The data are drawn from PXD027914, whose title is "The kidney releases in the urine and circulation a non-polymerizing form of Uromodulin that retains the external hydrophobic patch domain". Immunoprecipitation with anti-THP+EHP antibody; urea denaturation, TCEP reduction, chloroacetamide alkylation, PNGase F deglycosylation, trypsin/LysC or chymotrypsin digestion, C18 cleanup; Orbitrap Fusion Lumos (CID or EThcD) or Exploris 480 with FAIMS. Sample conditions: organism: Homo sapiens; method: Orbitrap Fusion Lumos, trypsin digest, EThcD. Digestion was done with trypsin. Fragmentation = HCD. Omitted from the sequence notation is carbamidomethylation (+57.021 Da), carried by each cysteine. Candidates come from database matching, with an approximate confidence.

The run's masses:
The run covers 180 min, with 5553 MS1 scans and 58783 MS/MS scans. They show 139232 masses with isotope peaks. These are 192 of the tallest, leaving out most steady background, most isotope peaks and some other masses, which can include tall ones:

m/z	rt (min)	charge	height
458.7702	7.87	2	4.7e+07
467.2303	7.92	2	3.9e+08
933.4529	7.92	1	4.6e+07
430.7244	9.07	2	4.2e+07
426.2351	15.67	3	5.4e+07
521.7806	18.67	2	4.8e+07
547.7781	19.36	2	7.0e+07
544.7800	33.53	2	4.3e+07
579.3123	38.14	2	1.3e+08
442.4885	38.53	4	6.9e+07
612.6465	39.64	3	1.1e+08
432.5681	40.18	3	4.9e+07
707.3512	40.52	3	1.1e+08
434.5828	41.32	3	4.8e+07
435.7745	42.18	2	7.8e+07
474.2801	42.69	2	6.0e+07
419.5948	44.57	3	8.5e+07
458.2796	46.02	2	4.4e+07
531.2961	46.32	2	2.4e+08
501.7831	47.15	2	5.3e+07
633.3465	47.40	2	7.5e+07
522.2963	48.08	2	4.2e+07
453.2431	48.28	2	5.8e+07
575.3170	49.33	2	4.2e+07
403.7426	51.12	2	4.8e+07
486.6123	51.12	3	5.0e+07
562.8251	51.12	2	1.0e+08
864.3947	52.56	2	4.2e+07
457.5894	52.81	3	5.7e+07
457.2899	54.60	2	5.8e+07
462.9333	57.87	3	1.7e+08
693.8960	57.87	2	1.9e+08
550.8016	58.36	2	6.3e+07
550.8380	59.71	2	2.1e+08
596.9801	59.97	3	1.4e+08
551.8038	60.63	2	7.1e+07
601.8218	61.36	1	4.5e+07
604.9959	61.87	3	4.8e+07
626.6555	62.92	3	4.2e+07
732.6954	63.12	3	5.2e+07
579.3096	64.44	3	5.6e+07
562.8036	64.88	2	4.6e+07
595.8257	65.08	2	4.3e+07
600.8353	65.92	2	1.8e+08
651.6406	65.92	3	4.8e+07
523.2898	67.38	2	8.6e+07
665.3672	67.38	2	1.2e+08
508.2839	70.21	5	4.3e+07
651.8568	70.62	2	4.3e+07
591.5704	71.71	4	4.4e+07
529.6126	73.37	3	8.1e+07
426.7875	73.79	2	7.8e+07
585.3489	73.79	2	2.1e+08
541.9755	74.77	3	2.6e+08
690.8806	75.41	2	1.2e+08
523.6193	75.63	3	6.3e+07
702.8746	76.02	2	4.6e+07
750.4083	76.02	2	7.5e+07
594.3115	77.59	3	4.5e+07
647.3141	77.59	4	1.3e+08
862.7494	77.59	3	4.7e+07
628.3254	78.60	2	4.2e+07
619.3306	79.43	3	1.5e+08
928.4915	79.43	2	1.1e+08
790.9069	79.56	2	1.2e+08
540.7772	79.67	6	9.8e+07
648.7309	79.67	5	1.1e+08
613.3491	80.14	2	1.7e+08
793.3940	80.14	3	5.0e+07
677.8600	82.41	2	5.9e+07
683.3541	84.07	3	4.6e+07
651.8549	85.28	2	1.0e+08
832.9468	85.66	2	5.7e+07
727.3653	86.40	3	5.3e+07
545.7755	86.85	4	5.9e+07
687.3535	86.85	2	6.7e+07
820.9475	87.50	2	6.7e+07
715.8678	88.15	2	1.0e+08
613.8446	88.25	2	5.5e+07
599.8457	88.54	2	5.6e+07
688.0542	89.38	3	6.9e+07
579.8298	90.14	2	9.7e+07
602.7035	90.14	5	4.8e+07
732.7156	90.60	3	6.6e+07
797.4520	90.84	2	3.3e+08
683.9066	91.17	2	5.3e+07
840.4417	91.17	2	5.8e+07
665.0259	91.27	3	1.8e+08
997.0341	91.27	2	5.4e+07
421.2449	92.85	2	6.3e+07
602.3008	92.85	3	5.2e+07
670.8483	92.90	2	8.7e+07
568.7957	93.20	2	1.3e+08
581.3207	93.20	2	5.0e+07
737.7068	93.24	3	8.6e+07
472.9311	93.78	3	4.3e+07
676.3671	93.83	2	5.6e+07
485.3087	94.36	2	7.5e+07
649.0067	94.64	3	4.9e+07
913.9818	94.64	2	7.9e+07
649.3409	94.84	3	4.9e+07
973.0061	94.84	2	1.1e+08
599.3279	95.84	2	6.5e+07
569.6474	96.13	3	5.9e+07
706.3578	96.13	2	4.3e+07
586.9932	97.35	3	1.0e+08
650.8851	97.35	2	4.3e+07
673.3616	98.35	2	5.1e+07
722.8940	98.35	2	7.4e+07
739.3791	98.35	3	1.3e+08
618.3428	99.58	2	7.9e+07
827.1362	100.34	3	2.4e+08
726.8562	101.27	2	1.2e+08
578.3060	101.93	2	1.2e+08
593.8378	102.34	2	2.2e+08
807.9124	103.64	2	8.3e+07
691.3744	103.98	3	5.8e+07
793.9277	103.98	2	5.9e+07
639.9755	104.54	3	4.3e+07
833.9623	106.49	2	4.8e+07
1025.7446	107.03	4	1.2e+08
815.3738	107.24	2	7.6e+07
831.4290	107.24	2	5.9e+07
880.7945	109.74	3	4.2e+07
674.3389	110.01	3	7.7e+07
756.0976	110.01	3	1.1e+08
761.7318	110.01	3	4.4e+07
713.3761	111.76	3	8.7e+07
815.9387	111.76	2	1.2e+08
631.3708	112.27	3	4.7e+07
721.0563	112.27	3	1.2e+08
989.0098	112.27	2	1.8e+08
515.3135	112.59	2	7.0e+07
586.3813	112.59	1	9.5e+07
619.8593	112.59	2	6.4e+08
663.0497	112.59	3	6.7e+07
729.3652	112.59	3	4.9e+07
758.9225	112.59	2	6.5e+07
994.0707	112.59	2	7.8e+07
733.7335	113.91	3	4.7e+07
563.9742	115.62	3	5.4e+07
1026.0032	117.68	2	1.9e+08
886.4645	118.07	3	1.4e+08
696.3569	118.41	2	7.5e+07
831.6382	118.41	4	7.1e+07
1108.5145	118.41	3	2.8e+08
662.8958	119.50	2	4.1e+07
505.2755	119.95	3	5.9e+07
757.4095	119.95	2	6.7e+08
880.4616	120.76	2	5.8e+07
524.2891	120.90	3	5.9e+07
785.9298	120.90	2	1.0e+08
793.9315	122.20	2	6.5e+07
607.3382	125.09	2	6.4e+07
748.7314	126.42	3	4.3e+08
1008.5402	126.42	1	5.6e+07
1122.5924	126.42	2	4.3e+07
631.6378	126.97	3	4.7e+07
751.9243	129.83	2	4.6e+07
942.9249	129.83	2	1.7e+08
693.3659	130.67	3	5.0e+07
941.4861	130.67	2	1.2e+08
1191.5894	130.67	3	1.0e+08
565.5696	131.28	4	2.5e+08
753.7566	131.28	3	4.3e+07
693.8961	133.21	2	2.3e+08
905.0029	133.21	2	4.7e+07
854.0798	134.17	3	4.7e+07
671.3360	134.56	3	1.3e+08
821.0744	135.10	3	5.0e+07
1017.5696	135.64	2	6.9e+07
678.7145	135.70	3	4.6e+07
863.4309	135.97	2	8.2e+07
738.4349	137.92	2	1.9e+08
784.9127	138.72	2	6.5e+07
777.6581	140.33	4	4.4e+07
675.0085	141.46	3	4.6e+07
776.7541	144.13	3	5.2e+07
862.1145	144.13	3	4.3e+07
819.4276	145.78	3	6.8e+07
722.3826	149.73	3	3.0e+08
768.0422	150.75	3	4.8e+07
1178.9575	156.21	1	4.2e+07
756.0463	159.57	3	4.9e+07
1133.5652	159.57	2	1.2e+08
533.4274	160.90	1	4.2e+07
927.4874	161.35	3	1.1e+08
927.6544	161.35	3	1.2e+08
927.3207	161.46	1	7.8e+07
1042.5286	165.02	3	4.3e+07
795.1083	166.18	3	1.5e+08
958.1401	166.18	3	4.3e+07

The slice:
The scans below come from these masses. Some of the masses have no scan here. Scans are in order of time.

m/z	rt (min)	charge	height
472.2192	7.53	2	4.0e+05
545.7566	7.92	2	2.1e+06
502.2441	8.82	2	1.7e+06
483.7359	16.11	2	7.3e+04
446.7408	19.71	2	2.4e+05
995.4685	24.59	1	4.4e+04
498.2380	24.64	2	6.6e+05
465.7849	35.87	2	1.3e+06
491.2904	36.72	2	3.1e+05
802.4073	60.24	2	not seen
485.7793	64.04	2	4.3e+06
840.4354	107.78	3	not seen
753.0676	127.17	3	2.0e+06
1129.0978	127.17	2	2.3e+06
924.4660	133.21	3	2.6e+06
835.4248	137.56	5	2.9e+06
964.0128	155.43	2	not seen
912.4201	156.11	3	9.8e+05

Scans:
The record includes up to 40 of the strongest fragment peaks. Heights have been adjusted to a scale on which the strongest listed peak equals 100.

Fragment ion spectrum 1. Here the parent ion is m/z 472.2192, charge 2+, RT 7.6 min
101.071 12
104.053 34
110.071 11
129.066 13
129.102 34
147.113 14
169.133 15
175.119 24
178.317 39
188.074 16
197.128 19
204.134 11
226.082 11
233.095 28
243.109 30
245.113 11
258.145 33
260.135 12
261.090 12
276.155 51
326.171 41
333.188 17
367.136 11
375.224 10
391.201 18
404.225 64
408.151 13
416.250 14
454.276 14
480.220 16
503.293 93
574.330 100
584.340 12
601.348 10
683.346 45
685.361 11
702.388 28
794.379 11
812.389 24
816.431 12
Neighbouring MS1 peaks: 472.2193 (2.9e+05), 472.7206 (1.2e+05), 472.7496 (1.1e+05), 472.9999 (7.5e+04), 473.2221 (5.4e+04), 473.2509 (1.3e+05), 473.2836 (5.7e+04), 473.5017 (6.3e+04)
Candidate: MEGGDHIGK
Match probability: 0.98
Annotation:
- imm. M, 104.053
- imm. H, 110.071
- y1-H2O, 129.102
- y1, 147.113
- y2, 204.134
- a2, 233.095
- b2, 261.090
- internal GGDH, 367.136
- y4, 454.276
- y7, 683.346
- y8-H2O, 794.379
- y8, 812.389

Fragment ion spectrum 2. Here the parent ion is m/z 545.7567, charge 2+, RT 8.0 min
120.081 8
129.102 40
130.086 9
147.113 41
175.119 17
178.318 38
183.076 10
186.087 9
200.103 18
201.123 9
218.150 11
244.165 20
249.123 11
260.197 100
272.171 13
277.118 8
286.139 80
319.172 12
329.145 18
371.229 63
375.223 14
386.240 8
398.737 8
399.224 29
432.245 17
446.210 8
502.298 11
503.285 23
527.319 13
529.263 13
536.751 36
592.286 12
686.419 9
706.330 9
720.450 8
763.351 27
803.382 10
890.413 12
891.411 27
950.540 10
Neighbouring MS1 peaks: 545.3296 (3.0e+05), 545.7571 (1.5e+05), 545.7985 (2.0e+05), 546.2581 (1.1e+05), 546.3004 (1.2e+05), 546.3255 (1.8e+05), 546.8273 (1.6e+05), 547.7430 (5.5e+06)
Candidate: QAQGNCLGSR
Match probability: 0.99
Annotation:
- y1, 175.119
- b2-NH3, 183.076
- b2, 200.103
- y3, 319.172
- y8^2, 446.210
- precursor-H2O^2, 536.751
- y5, 592.286
- y6, 706.330
- y7, 763.351
- y8, 891.411

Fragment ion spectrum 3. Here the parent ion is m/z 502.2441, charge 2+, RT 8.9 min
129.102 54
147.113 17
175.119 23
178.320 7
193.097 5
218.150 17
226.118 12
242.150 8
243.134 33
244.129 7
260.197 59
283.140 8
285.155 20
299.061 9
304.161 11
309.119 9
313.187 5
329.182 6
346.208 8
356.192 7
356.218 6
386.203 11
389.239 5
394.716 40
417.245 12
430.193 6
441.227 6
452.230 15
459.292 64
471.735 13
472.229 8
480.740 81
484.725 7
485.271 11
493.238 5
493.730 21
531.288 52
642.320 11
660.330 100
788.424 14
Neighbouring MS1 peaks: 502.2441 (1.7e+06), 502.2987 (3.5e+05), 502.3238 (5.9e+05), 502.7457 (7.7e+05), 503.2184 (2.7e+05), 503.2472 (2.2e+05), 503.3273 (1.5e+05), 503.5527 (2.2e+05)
Candidate: GSDNVNLER
Match probability: 0.75
Annotation:
- y1, 175.119
- y2, 304.161
- y3, 417.245
- precursor-H2O^2, 493.238
- precursor-NH3^2, 493.730
- y4, 531.288

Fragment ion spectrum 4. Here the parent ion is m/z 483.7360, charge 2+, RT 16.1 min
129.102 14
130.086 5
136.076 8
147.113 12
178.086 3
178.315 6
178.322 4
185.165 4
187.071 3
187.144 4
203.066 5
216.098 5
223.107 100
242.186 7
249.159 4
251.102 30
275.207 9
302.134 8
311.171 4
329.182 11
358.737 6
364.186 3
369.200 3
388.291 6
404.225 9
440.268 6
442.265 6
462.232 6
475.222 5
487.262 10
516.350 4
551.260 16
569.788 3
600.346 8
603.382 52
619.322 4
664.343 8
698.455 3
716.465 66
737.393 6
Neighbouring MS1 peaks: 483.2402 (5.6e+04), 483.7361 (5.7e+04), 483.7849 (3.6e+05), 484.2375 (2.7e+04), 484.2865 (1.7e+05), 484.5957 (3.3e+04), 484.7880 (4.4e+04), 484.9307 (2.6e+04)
Candidate: [Carbamyl]-GEADRFTK
Match probability: 0.35
Annotation:
- y1-H2O, 129.102
- y1-NH3, 130.086
- y1, 147.113
- y6^2, 369.200
- precursor-NH3^2, 475.222
- y6, 737.393

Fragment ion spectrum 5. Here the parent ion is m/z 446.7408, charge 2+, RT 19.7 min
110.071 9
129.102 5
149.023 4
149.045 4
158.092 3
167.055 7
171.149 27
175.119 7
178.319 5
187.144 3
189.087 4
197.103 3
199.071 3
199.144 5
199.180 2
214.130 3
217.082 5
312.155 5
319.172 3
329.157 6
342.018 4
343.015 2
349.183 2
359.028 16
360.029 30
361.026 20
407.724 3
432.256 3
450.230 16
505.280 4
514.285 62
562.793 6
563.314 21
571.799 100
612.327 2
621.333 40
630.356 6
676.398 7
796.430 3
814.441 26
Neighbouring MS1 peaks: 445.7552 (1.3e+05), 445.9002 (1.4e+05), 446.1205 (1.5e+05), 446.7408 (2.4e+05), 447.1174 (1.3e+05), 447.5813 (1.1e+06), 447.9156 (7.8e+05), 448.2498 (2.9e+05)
Candidate: DTIITSSR
Match probability: 0.90
Annotation:
- y1-NH3, 158.092
- y1, 175.119
- a2, 189.087
- b2-H2O, 199.071
- b2, 217.082
- b3-H2O, 312.155
- y3, 349.183
- y4, 450.230
- y5, 563.314
- y6, 676.398
Probable second peptide in the scan: VVDGRPSPTLGSR, 3+, precursor 447.58. Ions: b2 199.144, y3 319.172, y4 432.256, y6 630.356, y8 814.441

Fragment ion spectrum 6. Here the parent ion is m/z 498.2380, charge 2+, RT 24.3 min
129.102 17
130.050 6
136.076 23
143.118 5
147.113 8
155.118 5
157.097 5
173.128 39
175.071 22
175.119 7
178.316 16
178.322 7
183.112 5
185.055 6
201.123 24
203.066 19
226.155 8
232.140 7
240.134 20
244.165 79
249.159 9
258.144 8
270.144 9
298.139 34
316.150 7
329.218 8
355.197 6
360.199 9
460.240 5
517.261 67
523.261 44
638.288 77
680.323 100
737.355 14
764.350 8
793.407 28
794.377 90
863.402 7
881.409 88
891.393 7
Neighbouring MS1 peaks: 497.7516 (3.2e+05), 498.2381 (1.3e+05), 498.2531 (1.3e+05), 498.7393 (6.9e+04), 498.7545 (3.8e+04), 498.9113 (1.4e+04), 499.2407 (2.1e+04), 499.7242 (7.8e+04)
Candidate: DSLYGSEPK
Match probability: 0.99
Annotation:
- y1-H2O, 129.102
- imm. Y, 136.076
- y1, 147.113
- a2, 175.071
- b2-H2O, 185.055
- b2, 203.066
- y2-H2O, 226.155
- y2, 244.165
- b3-H2O, 298.139
- b3, 316.150
- y3-H2O, 355.197
- y4, 460.240
- y5, 517.261
- y6, 680.323
- y7, 793.407
Probable second peptide in the scan: LSGVDYQGR, 2+, precursor 497.75. Ions: y1 175.119, b2 201.123, y2 232.140, b3 258.144, y3 360.199, y4 523.261, y5 638.288, y6 737.355, y7 794.377, y8 881.409

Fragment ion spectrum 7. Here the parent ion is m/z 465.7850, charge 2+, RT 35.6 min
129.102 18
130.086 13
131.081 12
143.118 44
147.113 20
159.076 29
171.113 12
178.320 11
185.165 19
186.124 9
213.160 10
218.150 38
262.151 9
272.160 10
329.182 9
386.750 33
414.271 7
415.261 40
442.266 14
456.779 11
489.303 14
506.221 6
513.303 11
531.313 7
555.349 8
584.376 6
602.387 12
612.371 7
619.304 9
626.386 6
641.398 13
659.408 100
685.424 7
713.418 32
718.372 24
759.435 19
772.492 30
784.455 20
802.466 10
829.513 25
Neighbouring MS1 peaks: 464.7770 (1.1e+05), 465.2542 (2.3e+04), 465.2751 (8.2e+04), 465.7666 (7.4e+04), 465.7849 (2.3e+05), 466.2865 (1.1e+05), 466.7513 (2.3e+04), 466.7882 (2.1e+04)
Candidate: ASLAKLAEK
Match probability: 0.50
Runners-up: ASLAKLEAK [0.15]
Annotation (best match):
- y1-H2O, 129.102
- y1-NH3, 130.086
- a2, 131.081
- y1, 147.113
- b2, 159.076
- b3, 272.160
- y3-H2O, 329.182
- y7^2, 386.750
- y4-H2O, 442.266
- precursor-H2O^2, 456.779
- b6, 584.376
- y6-H2O, 641.398
- y6, 659.408
- y7, 772.492
- b8, 784.455

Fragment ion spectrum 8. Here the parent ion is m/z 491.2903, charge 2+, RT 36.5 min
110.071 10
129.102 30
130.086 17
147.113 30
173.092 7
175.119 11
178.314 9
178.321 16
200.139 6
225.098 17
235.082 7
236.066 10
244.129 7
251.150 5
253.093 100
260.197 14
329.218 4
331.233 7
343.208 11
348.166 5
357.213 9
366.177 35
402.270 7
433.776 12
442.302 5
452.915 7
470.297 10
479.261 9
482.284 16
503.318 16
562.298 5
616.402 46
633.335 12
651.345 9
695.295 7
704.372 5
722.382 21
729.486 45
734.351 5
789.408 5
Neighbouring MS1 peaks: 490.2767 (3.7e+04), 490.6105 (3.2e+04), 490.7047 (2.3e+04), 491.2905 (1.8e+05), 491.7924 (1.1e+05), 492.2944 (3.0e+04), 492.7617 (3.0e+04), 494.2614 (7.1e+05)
Candidate: DHILTAALK
Match probability: 0.99
Annotation:
- imm. H, 110.071
- y1-H2O, 129.102
- y1-NH3, 130.086
- y1, 147.113
- internal TA, 173.092
- a2, 225.098
- b2-H2O, 235.082
- internal TAA, 244.129
- internal HI, 251.150
- b2, 253.093
- y2, 260.197
- y3, 331.233
- b3-H2O, 348.166
- internal LTAA, 357.213
- b3, 366.177
- y4, 402.270
- y8^2, 433.776
- b4, 479.261
- precursor-H2O^2, 482.284
- y5, 503.318
- b5-H2O, 562.298
- y6, 616.402
- b6-H2O, 633.335
- b6, 651.345
- b7-H2O, 704.372
- b7, 722.382
- y7, 729.486

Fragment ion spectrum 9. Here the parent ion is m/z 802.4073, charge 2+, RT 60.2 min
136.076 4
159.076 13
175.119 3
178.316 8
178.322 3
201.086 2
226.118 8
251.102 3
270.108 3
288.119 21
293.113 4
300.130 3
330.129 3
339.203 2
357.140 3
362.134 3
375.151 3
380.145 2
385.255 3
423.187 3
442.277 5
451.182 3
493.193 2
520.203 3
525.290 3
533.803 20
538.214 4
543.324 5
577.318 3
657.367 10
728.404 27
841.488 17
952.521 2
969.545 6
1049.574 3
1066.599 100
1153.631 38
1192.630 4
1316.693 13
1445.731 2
Candidate: SAEYSPQIANTGPIR
Match probability: 0.99
Annotation:
- imm. Y, 136.076
- b2, 159.076
- y1, 175.119
- internal AE, 201.086
- internal PQ, 226.118
- internal YS, 251.102
- b3-H2O, 270.108
- b3, 288.119
- internal EY, 293.113
- internal PQI, 339.203
- internal EYS-H2O, 362.134
- internal EYS, 380.145
- y3, 385.255
- a4, 423.187
- y4, 442.277
- b4, 451.182
- b5-H2O, 520.203
- y10-NH3^2, 525.290
- y10^2, 533.803
- b5, 538.214
- y5, 543.324
- y11^2, 577.318
- y6, 657.367
- y7, 728.404
- y8, 841.488
- y9-NH3, 952.521
- y9, 969.545
- y10-NH3, 1049.574
- y10, 1066.599
- y11, 1153.631
- y12, 1316.693
- y13, 1445.731

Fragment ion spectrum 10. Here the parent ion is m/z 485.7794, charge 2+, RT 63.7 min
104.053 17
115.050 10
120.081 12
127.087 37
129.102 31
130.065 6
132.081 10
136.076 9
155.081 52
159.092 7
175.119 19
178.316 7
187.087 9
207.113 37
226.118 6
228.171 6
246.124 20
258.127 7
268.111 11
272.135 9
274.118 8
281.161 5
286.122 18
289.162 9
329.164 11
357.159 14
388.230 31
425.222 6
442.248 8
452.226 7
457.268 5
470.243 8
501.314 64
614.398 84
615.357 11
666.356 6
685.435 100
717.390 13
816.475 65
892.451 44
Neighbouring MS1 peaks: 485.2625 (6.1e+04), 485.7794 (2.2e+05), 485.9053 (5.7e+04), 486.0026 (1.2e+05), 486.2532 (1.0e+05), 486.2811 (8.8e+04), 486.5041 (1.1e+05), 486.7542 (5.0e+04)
Candidate: GPMALLVNR
Match probability: 0.99
Annotation:
- imm. M, 104.053
- a2, 127.087
- b2, 155.081
- y1, 175.119
- a3, 258.127
- b3-H2O, 268.111
- y2-NH3, 272.135
- b3, 286.122
- y2, 289.162
- a4, 329.164
- b4, 357.159
- y3, 388.230
- a5, 442.248
- y8^2, 457.268
- b5, 470.243
- y4, 501.314
- y5, 614.398
- y6, 685.435
- y7, 816.475

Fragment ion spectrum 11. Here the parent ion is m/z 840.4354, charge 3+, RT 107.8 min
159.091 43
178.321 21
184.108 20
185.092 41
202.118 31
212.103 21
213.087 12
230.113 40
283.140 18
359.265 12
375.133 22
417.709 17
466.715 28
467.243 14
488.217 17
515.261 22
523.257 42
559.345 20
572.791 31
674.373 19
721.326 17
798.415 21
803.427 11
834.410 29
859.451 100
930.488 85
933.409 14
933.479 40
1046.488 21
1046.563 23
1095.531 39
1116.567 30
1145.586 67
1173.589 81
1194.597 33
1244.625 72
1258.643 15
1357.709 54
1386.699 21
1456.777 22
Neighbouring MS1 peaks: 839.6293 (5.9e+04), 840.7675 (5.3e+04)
Candidate: QTPGQVSDHLVIAGWAGQDAEVLK
Match probability: 0.90
Annotation:
- imm. W, 159.091
- a2, 202.118
- b2-H2O, 212.103
- b2-NH3, 213.087
- b2, 230.113
- internal PGQ, 283.140
- y3, 359.265
- b9-H2O^2, 466.715
- b10-H2O^2, 523.257
- y5, 559.345
- b11-H2O^2, 572.791
- y6, 674.373
- y8, 859.451
- y9, 930.488
- b9-NH3, 933.409
- b10-NH3, 1046.488
- y10, 1116.567
- y22^2, 1145.586
- y11, 1173.589
- y12, 1244.625
- b12-NH3, 1258.643
- y13, 1357.709
- b14-NH3, 1386.699
- y14, 1456.777

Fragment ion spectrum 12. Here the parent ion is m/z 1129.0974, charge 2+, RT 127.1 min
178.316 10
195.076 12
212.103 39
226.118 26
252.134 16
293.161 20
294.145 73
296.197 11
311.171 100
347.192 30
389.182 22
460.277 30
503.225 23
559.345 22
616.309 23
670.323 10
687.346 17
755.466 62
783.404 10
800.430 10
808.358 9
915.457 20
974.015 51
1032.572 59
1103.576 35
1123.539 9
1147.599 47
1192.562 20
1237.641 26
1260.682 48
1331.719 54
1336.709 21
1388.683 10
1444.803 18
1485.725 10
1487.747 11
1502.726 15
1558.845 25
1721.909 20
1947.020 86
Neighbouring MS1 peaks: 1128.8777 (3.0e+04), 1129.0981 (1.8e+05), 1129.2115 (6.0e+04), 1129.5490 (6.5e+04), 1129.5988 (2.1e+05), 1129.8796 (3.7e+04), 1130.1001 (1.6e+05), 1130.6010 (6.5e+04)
Candidate: NPVPQYNLALDGGYPVVIAEK
Match probability: 0.99
Annotation:
- b2-NH3, 195.076
- b2, 212.103
- internal PQ, 226.118
- b3-H2O, 293.161
- b3-NH3, 294.145
- internal PVV, 296.197
- b3, 311.171
- y3, 347.192
- internal PQY, 389.182
- y4, 460.277
- internal PQYN, 503.225
- y5, 559.345
- internal PQYNL, 616.309
- internal PQYNLA, 687.346
- y7, 755.466
- y18^2, 974.015
- y10, 1032.572
- y11, 1147.599
- y12, 1260.682
- y13, 1331.719
- y14, 1444.803
- b14, 1502.726
- y15, 1558.845
- y16, 1721.909
- y18, 1947.020

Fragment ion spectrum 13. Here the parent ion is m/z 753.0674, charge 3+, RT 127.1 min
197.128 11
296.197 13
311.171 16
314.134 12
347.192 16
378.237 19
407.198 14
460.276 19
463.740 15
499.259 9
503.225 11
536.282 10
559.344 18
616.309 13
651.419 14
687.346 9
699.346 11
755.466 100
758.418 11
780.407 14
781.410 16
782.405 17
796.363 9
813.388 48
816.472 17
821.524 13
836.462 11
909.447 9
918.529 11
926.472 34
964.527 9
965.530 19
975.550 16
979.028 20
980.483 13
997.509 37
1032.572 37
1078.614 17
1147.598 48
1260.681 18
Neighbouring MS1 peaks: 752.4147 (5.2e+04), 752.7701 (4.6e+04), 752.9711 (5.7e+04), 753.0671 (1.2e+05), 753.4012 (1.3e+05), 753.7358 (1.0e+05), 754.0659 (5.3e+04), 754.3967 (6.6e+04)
The same neutral mass as scan 12, in a different charge state and at about the same time. The peaks in common include scan 12's b3, y3, y4, y5, y7, y10, y11 and y12.
Candidate: NPVPQYNLALDGGYPVVIAEK
Match probability: 0.98
Annotation:
- internal PV, 197.128
- internal PVV, 296.197
- b3, 311.171
- y3, 347.192
- y7^2, 378.237
- y4, 460.276
- internal PQYN, 503.225
- b5, 536.282
- y5, 559.344
- internal PQYNL, 616.309
- internal PQYNLA, 687.346
- b6, 699.346
- y7, 755.466
- b7-NH3, 796.363
- b7, 813.388
- b8-NH3, 909.447
- y8, 918.529
- b8, 926.472
- y9, 975.550
- b9-NH3, 980.483
- b9, 997.509
- y10, 1032.572
- y11, 1147.598
- y12, 1260.681

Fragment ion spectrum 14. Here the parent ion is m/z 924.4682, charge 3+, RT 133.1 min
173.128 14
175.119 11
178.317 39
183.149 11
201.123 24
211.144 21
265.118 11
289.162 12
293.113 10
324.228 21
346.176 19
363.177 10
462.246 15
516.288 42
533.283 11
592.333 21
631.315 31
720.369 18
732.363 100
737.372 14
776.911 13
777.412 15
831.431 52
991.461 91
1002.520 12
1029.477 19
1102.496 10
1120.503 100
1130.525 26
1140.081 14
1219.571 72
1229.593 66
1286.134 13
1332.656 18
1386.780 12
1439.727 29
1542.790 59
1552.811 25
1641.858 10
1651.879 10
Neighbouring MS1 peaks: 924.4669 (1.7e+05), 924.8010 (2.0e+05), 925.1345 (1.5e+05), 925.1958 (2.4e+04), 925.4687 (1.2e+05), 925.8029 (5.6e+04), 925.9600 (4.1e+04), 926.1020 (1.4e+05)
Candidate: VTYEGFAPHQVPLIVECVTDNINR
Match probability: 0.99
Annotation:
- a2, 173.128
- y1, 175.119
- internal PL-CO, 183.149
- b2, 201.123
- internal PL, 211.144
- internal TY, 265.118
- y2, 289.162
- internal YE, 293.113
- internal PLI, 324.228
- b3-H2O, 346.176
- internal PHQ, 363.177
- internal PHQV, 462.246
- y4, 516.288
- y5, 631.315
- b13^2, 720.369
- y6, 732.363
- b14^2, 776.911
- b14^2 iso1, 777.412
- y7, 831.431
- y8, 991.461
- y17^2, 1002.520
- y9-H2O, 1102.496
- y9, 1120.503
- b10, 1130.525
- y20^2, 1140.081
- y10, 1219.571
- b11, 1229.593
- y22^2, 1286.134
- y11, 1332.656
- b13, 1439.727
- y13, 1542.790
- b14, 1552.811
- y14, 1641.858
- b15, 1651.879

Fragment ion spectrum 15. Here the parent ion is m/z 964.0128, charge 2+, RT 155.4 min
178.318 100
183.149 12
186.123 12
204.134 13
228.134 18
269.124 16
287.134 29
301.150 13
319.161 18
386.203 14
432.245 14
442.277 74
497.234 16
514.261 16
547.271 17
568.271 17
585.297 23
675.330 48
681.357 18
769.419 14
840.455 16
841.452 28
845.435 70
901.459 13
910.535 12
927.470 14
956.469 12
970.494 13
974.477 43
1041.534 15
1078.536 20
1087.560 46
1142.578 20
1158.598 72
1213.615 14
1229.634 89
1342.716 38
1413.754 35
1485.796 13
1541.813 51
Candidate: ATNVGAALAAIEGLGADIDGK
Match probability: 0.50
Runners-up: ATNVGAALAAIEGLGADLDGK [0.50]
Annotation (best match):
- y2-H2O, 186.123
- y2, 204.134
- internal VGA, 228.134
- b3-H2O, 269.124
- b3, 287.134
- y3-H2O, 301.150
- y3, 319.161
- b4, 386.203
- y4, 432.245
- b6-NH3, 497.234
- b6, 514.261
- y5, 547.271
- b7-NH3, 568.271
- b7, 585.297
- y7, 675.330
- b8-NH3, 681.357
- b9, 769.419
- b10, 840.455
- y9, 845.435
- y10-H2O, 956.469
- y10, 974.477
- y11, 1087.560
- y12, 1158.598
- y13, 1229.634
- y14, 1342.716
- y15, 1413.754
- y17, 1541.813

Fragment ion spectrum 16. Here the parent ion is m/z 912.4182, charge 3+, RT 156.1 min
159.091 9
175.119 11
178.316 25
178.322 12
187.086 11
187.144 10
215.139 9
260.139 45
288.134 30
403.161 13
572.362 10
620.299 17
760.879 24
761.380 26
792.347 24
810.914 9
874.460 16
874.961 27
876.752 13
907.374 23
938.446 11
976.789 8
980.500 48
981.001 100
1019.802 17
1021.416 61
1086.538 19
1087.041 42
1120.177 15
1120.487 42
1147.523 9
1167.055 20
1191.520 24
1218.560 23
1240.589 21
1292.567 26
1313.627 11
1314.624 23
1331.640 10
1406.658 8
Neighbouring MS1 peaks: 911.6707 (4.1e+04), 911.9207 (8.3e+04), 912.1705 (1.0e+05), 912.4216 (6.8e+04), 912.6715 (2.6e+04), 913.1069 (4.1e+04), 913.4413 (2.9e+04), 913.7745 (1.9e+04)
Candidate: unassigned
Part of the spectrum fits: TIQGFLGDEGEALLTAVNDGDSEASAR, 3+, precursor 912.77. Ions: y1 175.119, b2 215.139, y6 620.299, y8 792.347, y9 907.374, y10 1021.416, y11 1120.487, b11 1147.523, y12 1191.520, b12 1218.560, y13 1292.567, b13 1331.640

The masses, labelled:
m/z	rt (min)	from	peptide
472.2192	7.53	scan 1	MEGGDHIGK
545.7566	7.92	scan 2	QAQGNCLGSR
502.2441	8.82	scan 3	GSDNVNLER (uncertain)
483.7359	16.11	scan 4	[Carbamyl]-GEADRFTK (only a guess)
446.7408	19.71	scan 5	DTIITSSR
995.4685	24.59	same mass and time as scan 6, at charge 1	DSLYGSEPK
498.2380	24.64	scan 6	DSLYGSEPK
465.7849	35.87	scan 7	ASLAKLAEK (only a guess)
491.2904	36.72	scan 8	DHILTAALK
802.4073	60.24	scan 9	SAEYSPQIANTGPIR
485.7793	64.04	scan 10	GPMALLVNR
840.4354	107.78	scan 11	QTPGQVSDHLVIAGWAGQDAEVLK
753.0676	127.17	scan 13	NPVPQYNLALDGGYPVVIAEK
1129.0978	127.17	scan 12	NPVPQYNLALDGGYPVVIAEK
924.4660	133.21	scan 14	VTYEGFAPHQVPLIVECVTDNINR
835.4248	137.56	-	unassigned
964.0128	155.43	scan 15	ATNVGAALAAIEGLGADIDGK (I or L uncertain)
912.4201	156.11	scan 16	unassigned